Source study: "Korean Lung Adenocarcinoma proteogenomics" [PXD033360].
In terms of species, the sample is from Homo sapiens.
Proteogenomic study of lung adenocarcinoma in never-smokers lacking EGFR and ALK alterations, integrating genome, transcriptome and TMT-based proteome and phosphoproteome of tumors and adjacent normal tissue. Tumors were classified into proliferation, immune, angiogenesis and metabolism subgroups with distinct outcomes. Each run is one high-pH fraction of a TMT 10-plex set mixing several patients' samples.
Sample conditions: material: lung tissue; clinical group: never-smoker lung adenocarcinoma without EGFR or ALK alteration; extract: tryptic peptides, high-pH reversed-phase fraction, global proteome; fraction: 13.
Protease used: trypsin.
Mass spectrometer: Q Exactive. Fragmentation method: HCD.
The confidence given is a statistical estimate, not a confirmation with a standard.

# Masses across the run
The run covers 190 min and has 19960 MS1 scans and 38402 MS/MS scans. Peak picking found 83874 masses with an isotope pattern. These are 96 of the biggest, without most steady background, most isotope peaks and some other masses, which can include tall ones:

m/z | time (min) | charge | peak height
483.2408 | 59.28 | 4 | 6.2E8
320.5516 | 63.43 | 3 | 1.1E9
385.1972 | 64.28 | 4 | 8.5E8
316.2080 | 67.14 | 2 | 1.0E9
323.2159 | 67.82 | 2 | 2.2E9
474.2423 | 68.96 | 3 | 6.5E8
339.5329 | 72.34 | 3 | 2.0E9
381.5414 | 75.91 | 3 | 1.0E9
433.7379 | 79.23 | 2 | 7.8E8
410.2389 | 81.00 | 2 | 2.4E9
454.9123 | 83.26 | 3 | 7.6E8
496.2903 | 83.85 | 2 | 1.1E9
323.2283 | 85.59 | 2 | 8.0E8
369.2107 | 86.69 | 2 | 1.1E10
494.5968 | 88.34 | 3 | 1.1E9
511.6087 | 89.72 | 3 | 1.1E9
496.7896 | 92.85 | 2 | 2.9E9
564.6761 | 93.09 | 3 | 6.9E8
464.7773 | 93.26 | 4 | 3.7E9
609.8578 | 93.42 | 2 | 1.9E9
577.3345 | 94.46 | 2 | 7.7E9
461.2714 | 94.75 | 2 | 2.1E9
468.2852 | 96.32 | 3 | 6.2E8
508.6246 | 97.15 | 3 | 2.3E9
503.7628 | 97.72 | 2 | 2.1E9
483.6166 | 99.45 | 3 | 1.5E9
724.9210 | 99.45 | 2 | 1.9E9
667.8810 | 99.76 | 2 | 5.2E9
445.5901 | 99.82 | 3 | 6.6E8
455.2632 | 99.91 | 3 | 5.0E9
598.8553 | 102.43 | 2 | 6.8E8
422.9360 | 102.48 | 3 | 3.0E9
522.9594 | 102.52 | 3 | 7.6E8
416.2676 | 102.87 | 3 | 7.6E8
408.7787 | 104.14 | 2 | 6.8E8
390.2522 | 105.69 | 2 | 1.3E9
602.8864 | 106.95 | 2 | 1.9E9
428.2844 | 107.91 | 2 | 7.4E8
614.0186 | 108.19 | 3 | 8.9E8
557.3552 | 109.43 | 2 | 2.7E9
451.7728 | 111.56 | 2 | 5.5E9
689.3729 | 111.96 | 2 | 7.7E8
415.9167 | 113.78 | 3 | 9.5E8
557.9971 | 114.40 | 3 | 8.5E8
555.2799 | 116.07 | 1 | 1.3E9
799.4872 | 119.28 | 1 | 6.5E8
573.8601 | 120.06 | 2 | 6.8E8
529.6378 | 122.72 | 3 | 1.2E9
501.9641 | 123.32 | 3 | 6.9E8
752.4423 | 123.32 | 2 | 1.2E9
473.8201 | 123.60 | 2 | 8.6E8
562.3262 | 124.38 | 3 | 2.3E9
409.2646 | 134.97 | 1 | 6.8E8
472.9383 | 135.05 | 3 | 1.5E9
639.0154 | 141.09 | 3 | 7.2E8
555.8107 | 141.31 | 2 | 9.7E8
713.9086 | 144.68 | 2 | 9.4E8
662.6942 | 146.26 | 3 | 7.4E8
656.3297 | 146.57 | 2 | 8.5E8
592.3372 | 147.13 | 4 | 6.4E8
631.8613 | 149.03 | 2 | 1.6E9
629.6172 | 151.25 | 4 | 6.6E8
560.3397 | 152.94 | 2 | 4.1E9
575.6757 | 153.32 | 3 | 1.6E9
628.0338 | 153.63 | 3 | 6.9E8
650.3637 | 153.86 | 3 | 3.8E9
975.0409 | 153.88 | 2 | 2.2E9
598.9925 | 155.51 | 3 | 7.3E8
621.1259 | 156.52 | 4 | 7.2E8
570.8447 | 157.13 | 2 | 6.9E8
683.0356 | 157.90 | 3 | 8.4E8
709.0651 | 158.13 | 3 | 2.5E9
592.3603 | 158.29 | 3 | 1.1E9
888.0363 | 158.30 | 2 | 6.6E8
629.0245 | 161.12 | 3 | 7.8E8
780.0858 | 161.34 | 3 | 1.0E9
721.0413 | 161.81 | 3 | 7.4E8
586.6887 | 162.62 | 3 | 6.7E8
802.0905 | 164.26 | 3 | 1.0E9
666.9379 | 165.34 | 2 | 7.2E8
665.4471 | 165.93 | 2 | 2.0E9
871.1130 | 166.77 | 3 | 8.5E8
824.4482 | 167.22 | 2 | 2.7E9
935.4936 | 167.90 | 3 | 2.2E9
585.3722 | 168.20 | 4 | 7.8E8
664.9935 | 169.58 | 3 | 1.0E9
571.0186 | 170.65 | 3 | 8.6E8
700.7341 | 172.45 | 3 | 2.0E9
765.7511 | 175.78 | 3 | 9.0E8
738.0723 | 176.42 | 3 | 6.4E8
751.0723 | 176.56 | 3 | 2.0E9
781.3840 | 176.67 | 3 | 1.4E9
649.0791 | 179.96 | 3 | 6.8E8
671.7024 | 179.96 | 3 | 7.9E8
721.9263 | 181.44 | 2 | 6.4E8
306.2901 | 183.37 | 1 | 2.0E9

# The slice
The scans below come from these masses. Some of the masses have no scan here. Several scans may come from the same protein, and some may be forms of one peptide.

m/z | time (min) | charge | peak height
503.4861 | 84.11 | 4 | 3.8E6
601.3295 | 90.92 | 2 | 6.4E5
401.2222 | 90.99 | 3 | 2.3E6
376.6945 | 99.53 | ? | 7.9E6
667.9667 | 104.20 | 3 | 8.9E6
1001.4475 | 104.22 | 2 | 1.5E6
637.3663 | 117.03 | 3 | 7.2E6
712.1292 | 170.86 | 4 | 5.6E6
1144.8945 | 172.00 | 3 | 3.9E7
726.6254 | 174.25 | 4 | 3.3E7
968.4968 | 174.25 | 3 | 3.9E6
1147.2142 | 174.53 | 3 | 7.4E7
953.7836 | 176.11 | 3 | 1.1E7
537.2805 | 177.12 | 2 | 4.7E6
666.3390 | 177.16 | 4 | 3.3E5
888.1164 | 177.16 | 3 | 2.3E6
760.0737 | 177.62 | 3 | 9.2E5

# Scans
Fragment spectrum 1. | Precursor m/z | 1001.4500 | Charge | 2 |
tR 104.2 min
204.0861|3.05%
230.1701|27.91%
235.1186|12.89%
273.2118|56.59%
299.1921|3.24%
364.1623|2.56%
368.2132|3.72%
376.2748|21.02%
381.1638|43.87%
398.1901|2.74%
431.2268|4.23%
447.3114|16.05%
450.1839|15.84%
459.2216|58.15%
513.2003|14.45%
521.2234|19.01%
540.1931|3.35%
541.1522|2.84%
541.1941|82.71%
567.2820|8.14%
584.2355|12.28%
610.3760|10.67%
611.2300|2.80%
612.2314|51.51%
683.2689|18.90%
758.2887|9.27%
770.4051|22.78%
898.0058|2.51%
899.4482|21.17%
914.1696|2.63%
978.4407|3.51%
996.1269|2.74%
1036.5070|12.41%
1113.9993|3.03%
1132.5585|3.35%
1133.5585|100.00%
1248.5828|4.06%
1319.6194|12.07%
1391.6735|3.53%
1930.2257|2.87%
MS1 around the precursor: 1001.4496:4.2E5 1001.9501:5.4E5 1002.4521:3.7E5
What it could be:
  [TMT6plex]-C[Trioxidation]C[Carbamidomethyl]AAADPHEC[Carbamidomethyl]YAK[TMT6plex]	probable
Protein: Albumin (ALB, P02768)
Annotated peaks: {"y1": 376.27, "y2": 447.31, "y3": 610.38, "y4": 770.41, "y5": 899.45, "y6": 1036.51, "y7": 1133.56, "y7^2": 567.28, "y8": 1248.58, "y9": 1319.62, "b1": 381.16, "b2": 541.19, "b3": 612.23, "b4": 683.27, "a2": 513.20, "a3": 584.24, "int. PH": 235.12, "int. PHE": 364.16, "int. PHEC[Carbamidomethyl]YA": 758.29, "cleaved tag": 230.17}

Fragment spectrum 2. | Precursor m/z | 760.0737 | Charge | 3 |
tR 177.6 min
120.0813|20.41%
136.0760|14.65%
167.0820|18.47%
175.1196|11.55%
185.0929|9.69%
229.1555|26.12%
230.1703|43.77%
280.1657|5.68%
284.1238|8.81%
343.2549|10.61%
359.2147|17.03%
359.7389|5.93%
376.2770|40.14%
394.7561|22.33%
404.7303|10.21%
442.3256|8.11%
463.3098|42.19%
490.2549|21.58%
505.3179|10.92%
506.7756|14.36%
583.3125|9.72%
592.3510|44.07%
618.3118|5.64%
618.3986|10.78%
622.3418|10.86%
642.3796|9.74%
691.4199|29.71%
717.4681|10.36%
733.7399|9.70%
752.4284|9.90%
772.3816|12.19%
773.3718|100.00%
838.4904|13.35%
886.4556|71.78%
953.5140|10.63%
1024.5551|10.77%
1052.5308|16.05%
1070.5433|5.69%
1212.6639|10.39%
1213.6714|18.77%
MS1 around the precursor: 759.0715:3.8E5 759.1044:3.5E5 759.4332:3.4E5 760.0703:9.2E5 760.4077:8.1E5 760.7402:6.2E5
What it could be:
  [TMT6plex]-EMPADLPSLAADFVESK[TMT6plex]	confident
Protein: Albumin (ALB, P02768)
Annotated peaks: {"y1": 376.28, "y2": 463.31, "y3": 592.35, "y4": 691.42, "y5": 838.49, "y6": 953.51, "y7": 1024.56, "b1": 359.21, "b2": 490.25, "b5": 773.37, "b6": 886.46, "b8": 1070.54, "b8-18": 1052.53, "int. PS-18": 167.08, "int. PS": 185.09, "int. PAD": 284.12, "immonium F": 120.08, "cleaved tag": 230.17}

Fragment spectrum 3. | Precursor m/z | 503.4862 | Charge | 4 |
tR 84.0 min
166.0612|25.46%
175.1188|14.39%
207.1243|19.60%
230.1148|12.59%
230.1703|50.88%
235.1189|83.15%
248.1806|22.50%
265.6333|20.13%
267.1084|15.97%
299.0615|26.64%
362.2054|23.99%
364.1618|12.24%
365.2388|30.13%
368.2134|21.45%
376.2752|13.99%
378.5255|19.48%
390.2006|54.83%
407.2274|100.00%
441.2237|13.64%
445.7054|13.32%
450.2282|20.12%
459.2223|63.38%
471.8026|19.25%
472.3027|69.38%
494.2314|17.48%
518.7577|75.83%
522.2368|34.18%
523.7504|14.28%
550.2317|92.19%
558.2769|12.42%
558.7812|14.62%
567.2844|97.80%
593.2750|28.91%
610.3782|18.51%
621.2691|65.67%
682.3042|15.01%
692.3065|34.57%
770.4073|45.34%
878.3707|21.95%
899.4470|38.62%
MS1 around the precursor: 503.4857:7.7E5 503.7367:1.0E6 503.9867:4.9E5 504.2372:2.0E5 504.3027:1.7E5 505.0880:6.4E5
Relative to scan 1, the neutral mass is about 9.03 Da heavier. The peaks in common include scan 1's y1, y3, y4, y5 and y7^2. Shifted by that mass: scan 1's b1 to 390.20, b2 to 550.23, b3 to 621.27, b4 to 692.31.
What it could be:
  [TMT6plex]-C[Carbamidomethyl]C[Carbamidomethyl]AAADPHEC[Carbamidomethyl]YAK[TMT6plex]	confident
Protein: Albumin (ALB, P02768)
Annotated peaks: {"y1": 376.28, "y3": 610.38, "y4": 770.41, "y5": 899.45, "y5^2": 450.23, "y6^2": 518.76, "y7^2": 567.28, "y7^3": 378.53, "b1": 390.20, "b2": 550.23, "b3": 621.27, "b4": 692.31, "b6": 878.37, "y5-18^2": 441.22, "y7-18^2": 558.28, "a1": 362.21, "a2": 522.24, "a3": 593.28, "int. PH-28": 207.12, "int. PH": 235.12, "int. HE": 267.11, "int. PHE": 364.16, "cleaved tag": 230.17, "y7-18^2 isotope": 558.78}

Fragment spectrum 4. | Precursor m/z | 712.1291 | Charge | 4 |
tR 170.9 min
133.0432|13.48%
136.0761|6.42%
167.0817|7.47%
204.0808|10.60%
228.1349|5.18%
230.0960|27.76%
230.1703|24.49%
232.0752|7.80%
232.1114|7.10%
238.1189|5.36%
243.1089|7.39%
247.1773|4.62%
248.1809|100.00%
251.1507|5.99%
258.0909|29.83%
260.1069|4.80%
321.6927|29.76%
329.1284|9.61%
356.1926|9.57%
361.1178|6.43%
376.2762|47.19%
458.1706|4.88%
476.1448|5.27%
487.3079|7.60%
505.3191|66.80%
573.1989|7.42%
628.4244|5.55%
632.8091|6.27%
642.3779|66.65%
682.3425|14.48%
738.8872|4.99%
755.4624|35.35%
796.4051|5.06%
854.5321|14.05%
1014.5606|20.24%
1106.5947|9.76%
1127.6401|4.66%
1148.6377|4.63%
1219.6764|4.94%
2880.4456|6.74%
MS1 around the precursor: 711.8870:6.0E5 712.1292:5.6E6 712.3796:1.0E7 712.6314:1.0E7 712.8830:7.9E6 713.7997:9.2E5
What it could be:
  [TMT6plex]-PC[Carbamidomethyl]AEDYLSVVLNQLC[Carbamidomethyl]VLHEK[TMT6plex]	probable
Protein: Albumin (ALB, P02768)
Annotated peaks: {"y1": 376.28, "y2": 505.32, "y3": 642.38, "y3^2": 321.69, "y4": 755.46, "y5": 854.53, "y6": 1014.56, "y7": 1127.64, "y2-18": 487.31, "int. C[Carbamidomethyl]A-28": 204.08, "int. LN": 228.13, "int. C[Carbamidomethyl]A": 232.08, "int. C[Carbamidomethyl]V-28": 232.11, "int. NQ": 243.11, "int. LH": 251.15, "int. C[Carbamidomethyl]V": 260.11, "int. LNQ": 356.19, "int. C[Carbamidomethyl]AE": 361.12, "int. C[Carbamidomethyl]AED": 476.14, "immonium C(cam)": 133.04, "immonium Y": 136.08, "cleaved tag": 230.17}

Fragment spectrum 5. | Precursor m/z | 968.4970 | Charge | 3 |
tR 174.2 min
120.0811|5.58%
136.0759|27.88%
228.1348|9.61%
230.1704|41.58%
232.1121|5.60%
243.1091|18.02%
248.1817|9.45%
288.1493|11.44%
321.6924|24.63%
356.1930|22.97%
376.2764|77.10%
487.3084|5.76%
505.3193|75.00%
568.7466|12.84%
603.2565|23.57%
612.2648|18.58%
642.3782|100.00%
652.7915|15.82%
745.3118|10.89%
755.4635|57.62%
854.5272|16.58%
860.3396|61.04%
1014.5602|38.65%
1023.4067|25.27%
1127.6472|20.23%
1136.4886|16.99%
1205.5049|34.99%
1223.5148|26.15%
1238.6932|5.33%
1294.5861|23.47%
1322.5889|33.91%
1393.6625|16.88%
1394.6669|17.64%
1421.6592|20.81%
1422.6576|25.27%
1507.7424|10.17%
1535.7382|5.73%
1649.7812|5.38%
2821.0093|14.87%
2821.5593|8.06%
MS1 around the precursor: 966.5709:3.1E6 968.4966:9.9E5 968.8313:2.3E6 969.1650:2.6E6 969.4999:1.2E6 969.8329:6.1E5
Against scan 4, this peptide measures about 57.98 Da heavier. Shared peaks include that scan's y1, y2, y3, y3^2, y4, y5, y6 and y7.
What it could be:
  RMPC[Carbamidomethyl]AEDYLSVVLNQLC[Carbamidomethyl]VLHEK[TMT6plex]	confident
Protein: Albumin (ALB, P02768)
Annotated peaks: {"y1": 376.28, "y2": 505.32, "y3": 642.38, "y3^2": 321.69, "y4": 755.46, "y5": 854.53, "y6": 1014.56, "y7": 1127.65, "b2": 288.15, "b6": 745.31, "b7": 860.34, "b8": 1023.41, "b9": 1136.49, "b9^2": 568.75, "b10": 1223.51, "b10^2": 612.26, "b11": 1322.59, "b12": 1421.66, "y2-18": 487.31, "b10-18": 1205.50, "b10-18^2": 603.26, "b11-18^2": 652.79, "a11": 1294.59, "a12": 1393.66, "int. LN": 228.13, "int. NQ": 243.11, "int. LNQ": 356.19, "immonium Y": 136.08, "cleaved tag": 230.17, "a12 isotope": 1394.67, "b12 isotope": 1422.66}

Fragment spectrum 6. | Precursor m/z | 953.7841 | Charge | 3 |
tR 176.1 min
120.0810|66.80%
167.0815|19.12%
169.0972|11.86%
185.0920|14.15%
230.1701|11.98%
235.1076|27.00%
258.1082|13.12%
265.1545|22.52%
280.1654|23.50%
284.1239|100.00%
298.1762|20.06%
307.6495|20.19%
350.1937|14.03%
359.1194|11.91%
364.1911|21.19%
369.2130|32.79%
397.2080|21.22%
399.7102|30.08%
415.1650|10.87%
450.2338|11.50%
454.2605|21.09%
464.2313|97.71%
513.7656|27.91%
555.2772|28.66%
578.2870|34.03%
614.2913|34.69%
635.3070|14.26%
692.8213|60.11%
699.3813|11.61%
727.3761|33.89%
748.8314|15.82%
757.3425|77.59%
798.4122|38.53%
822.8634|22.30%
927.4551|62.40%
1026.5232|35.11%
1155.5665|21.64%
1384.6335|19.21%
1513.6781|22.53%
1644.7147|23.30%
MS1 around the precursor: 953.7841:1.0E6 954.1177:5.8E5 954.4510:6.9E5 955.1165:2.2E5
What it could be:
  [TMT6plex]-SHC[Carbamidomethyl]IAEVENDEMPADLPSLAADFV	confident
Protein: Albumin (ALB, P02768)
Annotated peaks: {"y2": 265.15, "b2": 454.26, "b3": 614.29, "b3^2": 307.65, "b4": 727.38, "b4^2": 364.19, "b5": 798.41, "b5^2": 399.71, "b6": 927.46, "b6^2": 464.23, "b7": 1026.52, "b7^2": 513.77, "b8": 1155.57, "b8^2": 578.29, "b9^2": 635.31, "b10": 1384.63, "b10^2": 692.82, "b11": 1513.68, "b11^2": 757.34, "b12": 1644.71, "b12^2": 822.86, "b11-17^2": 748.83, "a4": 699.38, "int. PS-18": 167.08, "int. PA": 169.10, "int. PS": 185.09, "int. AAD": 258.11, "int. LPS-18": 280.17, "int. PAD": 284.12, "int. LPS": 298.18, "int. END": 359.12, "int. PSLA": 369.21, "int. PADL": 397.21, "int. MPAD": 415.17, "int. PSLAAD": 555.28, "immonium F": 120.08, "cleaved tag": 230.17}

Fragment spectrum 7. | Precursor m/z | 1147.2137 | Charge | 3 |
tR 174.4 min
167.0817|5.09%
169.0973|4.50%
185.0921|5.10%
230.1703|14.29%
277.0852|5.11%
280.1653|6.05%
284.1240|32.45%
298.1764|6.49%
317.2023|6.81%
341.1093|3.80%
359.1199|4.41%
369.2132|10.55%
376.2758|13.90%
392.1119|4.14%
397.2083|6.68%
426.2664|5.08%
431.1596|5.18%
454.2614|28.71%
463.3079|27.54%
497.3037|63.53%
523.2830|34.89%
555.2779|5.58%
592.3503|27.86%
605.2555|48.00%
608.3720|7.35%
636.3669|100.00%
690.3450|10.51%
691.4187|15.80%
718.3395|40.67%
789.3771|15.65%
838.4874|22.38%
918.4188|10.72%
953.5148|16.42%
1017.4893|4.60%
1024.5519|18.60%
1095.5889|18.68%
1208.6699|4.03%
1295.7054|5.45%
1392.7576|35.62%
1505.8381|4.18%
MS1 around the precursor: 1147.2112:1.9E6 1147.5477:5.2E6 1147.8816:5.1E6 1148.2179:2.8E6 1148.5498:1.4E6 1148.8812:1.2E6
Relative to scan 2, this peptide measures about 1161.42 Da heavier. The peaks in common include scan 2's y1, y2, y3, y4, y5, y6 and y7.
What it could be:
  [TMT6plex]-SHC[Trioxidation]IAEVENDEM[Oxidation]PADLPSLAADFVESK[TMT6plex]	probable
  [TMT6plex]-SHC[Trioxidation]IAEVENDEMP[Oxidation]ADLPSLAADFVESK[TMT6plex]	unlikely
Same sequence; the site is what is uncertain.
Protein: Albumin (ALB, P02768)
Annotated peaks (top candidate): {"y1": 376.28, "y2": 463.31, "y3": 592.35, "y4": 691.42, "y5": 838.49, "y6": 953.51, "y7": 1024.55, "y8": 1095.59, "y9": 1208.67, "y10": 1295.71, "y11": 1392.76, "y12": 1505.84, "b1": 317.20, "b2": 454.26, "b3": 605.26, "b4": 718.34, "b5": 789.38, "b6": 918.42, "b7": 1017.49, "a2": 426.27, "a4": 690.35, "int. PS-18": 167.08, "int. PA": 169.10, "int. PS": 185.09, "int. EM[Oxidation]": 277.09, "int. LPS-18": 280.17, "int. PAD": 284.12, "int. LPS": 298.18, "int. END-18": 341.11, "int. END": 359.12, "int. PSLA": 369.21, "int. DEM[Oxidation]": 392.11, "int. PADL": 397.21, "int. M[Oxidation]PAD": 431.16, "int. PSLAAD": 555.28, "cleaved tag": 230.17}

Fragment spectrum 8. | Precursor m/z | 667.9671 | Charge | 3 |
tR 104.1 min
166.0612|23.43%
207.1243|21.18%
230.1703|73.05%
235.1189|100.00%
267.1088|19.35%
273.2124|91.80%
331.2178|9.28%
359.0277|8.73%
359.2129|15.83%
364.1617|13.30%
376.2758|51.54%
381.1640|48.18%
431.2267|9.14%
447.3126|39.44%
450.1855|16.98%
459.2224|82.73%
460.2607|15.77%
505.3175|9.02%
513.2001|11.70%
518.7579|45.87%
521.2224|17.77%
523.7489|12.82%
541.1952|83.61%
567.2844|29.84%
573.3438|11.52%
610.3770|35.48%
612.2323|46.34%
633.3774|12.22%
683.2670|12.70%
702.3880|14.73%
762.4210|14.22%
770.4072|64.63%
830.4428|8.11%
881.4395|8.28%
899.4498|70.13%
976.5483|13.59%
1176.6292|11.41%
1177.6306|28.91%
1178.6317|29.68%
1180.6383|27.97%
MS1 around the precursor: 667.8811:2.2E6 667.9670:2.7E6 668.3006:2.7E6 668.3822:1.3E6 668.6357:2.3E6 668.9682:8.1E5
Same neutral mass as scan 1, in a different charge state and at about the same time. The peaks in common include that scan's b3, b4, y1, y2, y3, y4, y5 and y7^2.
What it could be:
  [TMT6plex]-C[Trioxidation]C[Carbamidomethyl]AAADPHEC[Carbamidomethyl]YAK[TMT6plex]	probable
Protein: Albumin (ALB, P02768)
Annotated peaks: {"y1": 376.28, "y2": 447.31, "y3": 610.38, "y4": 770.41, "y5": 899.45, "y6^2": 518.76, "y7^2": 567.28, "b1": 381.16, "b2": 541.20, "b3": 612.23, "b4": 683.27, "y5-18": 881.44, "a2": 513.20, "int. PH-28": 207.12, "int. PH": 235.12, "int. HE": 267.11, "int. PHE": 364.16, "cleaved tag": 230.17}

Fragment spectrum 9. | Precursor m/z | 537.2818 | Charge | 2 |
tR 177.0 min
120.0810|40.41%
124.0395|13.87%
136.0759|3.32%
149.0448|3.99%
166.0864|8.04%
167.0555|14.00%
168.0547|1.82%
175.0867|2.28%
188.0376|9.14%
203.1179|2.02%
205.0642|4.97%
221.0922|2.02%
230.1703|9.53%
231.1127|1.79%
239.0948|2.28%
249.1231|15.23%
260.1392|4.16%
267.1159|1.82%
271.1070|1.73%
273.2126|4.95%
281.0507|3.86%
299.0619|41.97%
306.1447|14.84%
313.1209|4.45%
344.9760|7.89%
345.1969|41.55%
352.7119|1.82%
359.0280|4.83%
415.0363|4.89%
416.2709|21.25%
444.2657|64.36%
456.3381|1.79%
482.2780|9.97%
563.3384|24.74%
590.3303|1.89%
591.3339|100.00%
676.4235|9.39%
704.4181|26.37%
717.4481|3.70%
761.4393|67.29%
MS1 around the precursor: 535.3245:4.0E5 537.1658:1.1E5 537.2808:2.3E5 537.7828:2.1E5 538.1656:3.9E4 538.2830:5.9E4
What it could be:
  [TMT6plex]-DVFLGM[Oxidation]F	confident
Protein: Albumin (ALB, P02768)
Annotated peaks: {"y1": 166.09, "y2": 313.12, "b1": 345.20, "b2": 444.27, "b3": 591.33, "b4": 704.42, "b5": 761.44, "y2-64": 249.12, "y3-64": 306.14, "a2": 416.27, "a3": 563.34, "a4": 676.42, "int. GM[Oxidation]": 205.06, "immonium F": 120.08, "cleaved tag": 230.17}

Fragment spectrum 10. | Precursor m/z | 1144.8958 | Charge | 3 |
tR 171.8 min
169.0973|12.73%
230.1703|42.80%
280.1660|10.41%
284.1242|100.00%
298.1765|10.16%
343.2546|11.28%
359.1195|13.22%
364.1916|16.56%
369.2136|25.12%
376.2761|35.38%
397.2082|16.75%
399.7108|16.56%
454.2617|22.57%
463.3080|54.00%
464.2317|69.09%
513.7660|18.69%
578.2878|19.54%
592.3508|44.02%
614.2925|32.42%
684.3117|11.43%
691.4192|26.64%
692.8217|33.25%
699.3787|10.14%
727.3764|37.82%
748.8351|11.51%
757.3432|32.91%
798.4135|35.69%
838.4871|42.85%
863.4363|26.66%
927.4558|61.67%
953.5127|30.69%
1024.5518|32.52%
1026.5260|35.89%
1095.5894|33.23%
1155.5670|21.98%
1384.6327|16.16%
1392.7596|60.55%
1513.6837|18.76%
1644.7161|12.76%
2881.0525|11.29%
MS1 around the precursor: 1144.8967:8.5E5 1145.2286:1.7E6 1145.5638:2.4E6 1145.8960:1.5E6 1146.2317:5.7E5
Against scan 6, this peptide measures about 573.34 Da heavier. Shared peaks include scan 6's b7^2, b8, b8^2, b10, b10^2, b11, b11^2 and b12. Shifted by that mass: scan 6's y2 to 838.49 (y5 here).
What it could be:
  [TMT6plex]-SHC[Carbamidomethyl]IAEVENDEMPADLPSLAADFVESK[TMT6plex]	confident
Protein: Albumin (ALB, P02768)
Annotated peaks: {"y1": 376.28, "y2": 463.31, "y3": 592.35, "y4": 691.42, "y5": 838.49, "y6": 953.51, "y7": 1024.55, "y8": 1095.59, "y11": 1392.76, "b2": 454.26, "b3": 614.29, "b4": 727.38, "b4^2": 364.19, "b5": 798.41, "b5^2": 399.71, "b6": 927.46, "b6^2": 464.23, "b7": 1026.53, "b7^2": 513.77, "b8": 1155.57, "b8^2": 578.29, "b10": 1384.63, "b10^2": 692.82, "b11": 1513.68, "b11^2": 757.34, "b12": 1644.72, "b10-17^2": 684.31, "b11-17^2": 748.84, "a4": 699.38, "int. PA": 169.10, "int. LPS-18": 280.17, "int. PAD": 284.12, "int. LPS": 298.18, "int. END": 359.12, "int. PSLA": 369.21, "int. PADL": 397.21, "cleaved tag": 230.17}

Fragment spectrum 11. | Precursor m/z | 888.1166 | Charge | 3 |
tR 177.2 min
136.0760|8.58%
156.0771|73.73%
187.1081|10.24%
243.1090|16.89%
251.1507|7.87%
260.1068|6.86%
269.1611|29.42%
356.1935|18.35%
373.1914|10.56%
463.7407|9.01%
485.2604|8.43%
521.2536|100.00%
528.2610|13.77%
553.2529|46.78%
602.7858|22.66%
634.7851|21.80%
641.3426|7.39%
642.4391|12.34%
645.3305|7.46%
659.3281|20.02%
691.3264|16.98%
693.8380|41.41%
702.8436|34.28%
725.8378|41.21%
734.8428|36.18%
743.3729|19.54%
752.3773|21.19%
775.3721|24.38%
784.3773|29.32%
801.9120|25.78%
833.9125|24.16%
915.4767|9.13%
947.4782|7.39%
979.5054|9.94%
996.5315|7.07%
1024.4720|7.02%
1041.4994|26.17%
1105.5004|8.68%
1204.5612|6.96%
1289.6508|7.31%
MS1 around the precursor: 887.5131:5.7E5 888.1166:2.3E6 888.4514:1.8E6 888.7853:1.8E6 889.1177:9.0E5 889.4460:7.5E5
What it could be:
  [TMT6plex]-RM[Oxidation]PC[Carbamidomethyl]AEDYLSVVLNQLC[Carbamidomethyl]VLH	probable
  [TMT6plex]-RMP[Oxidation]C[Carbamidomethyl]AEDYLSVVLNQLC[Carbamidomethyl]VLH	unlikely
Same sequence; the site is what is uncertain.
Protein: Albumin (ALB, P02768)
Annotated peaks (top candidate): {"y1": 156.08, "y2": 269.16, "y4": 528.26, "y5": 641.34, "y8": 996.53, "b7": 1105.50, "b7^2": 553.25, "b8^2": 634.79, "b9^2": 691.33, "b10^2": 734.84, "b11^2": 784.38, "b12^2": 833.91, "b14^2": 947.48, "y2-18": 251.15, "y6-17": 752.38, "y8-17": 979.51, "b7-64": 1041.50, "b8-64": 1204.56, "b10-18^2": 725.84, "b11-18^2": 775.37, "int. SV": 187.11, "int. NQ": 243.11, "int. C[Carbamidomethyl]V": 260.11, "int. LNQ": 356.19, "int. LC[Carbamidomethyl]V": 373.19, "immonium Y": 136.08}

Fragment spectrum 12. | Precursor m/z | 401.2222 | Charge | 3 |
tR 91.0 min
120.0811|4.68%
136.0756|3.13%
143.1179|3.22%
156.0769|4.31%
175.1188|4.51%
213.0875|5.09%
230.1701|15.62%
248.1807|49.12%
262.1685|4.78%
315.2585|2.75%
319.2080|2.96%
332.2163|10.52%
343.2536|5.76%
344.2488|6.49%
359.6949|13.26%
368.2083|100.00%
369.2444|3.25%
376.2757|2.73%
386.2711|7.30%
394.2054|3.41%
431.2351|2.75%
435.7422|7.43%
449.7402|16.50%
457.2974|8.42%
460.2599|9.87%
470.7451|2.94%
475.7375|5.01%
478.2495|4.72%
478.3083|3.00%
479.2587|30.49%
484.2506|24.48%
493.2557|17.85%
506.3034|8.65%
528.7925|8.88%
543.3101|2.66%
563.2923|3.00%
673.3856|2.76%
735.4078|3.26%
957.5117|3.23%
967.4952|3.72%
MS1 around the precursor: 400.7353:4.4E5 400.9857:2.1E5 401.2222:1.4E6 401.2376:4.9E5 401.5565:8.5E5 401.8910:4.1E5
What it could be:
  [TMT6plex]-RHPDYSVV	confident
Protein: Albumin (ALB, P02768)
Annotated peaks: {"b1": 386.27, "b2^2": 262.17, "b4": 735.41, "b4^2": 368.21, "b5^2": 449.74, "b6^2": 493.26, "b2-17": 506.30, "b4-17^2": 359.69, "b6-18": 967.50, "b6-18^2": 484.25, "int. PD": 213.09, "immonium Y": 136.08, "cleaved tag": 230.17}

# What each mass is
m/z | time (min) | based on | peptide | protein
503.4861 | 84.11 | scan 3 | [TMT6plex]-C[Carbamidomethyl]C[Carbamidomethyl]AAADPHEC[Carbamidomethyl]YAK[TMT6plex] | ALB
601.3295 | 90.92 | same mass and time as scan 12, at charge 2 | [TMT6plex]-RHPDYSVV | ALB
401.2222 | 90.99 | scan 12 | [TMT6plex]-RHPDYSVV | ALB
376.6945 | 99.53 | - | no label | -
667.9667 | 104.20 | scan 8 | [TMT6plex]-C[Trioxidation]C[Carbamidomethyl]AAADPHEC[Carbamidomethyl]YAK[TMT6plex] | ALB
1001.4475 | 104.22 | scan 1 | [TMT6plex]-C[Trioxidation]C[Carbamidomethyl]AAADPHEC[Carbamidomethyl]YAK[TMT6plex] | ALB
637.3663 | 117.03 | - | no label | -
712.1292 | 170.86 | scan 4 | [TMT6plex]-PC[Carbamidomethyl]AEDYLSVVLNQLC[Carbamidomethyl]VLHEK[TMT6plex] | ALB
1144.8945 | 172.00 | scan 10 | [TMT6plex]-SHC[Carbamidomethyl]IAEVENDEMPADLPSLAADFVESK[TMT6plex] | ALB
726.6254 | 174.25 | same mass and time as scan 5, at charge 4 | RMPC[Carbamidomethyl]AEDYLSVVLNQLC[Carbamidomethyl]VLHEK[TMT6plex] | ALB
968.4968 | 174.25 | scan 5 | RMPC[Carbamidomethyl]AEDYLSVVLNQLC[Carbamidomethyl]VLHEK[TMT6plex] | ALB
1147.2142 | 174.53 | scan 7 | [TMT6plex]-SHC[Trioxidation]IAEVENDEM[Oxidation]PADLPSLAADFVESK[TMT6plex] (site uncertain) | ALB
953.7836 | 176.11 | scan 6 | [TMT6plex]-SHC[Carbamidomethyl]IAEVENDEMPADLPSLAADFV | ALB
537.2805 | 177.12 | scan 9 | [TMT6plex]-DVFLGM[Oxidation]F | ALB
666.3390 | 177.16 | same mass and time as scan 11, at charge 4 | [TMT6plex]-RM[Oxidation]PC[Carbamidomethyl]AEDYLSVVLNQLC[Carbamidomethyl]VLH (site uncertain) | ALB
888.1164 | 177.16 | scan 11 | [TMT6plex]-RM[Oxidation]PC[Carbamidomethyl]AEDYLSVVLNQLC[Carbamidomethyl]VLH (site uncertain) | ALB
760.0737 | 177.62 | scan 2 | [TMT6plex]-EMPADLPSLAADFVESK[TMT6plex] | ALB

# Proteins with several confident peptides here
- Scans 1, 2, 3, 4, 5, 6, 7, 8, 9, 10, 11 and 12: 9 peptides of Albumin (ALB, P02768). These scans cover residues 311-337, 348-354, 361-368, 384-396 and 469-490 of its 609 residues.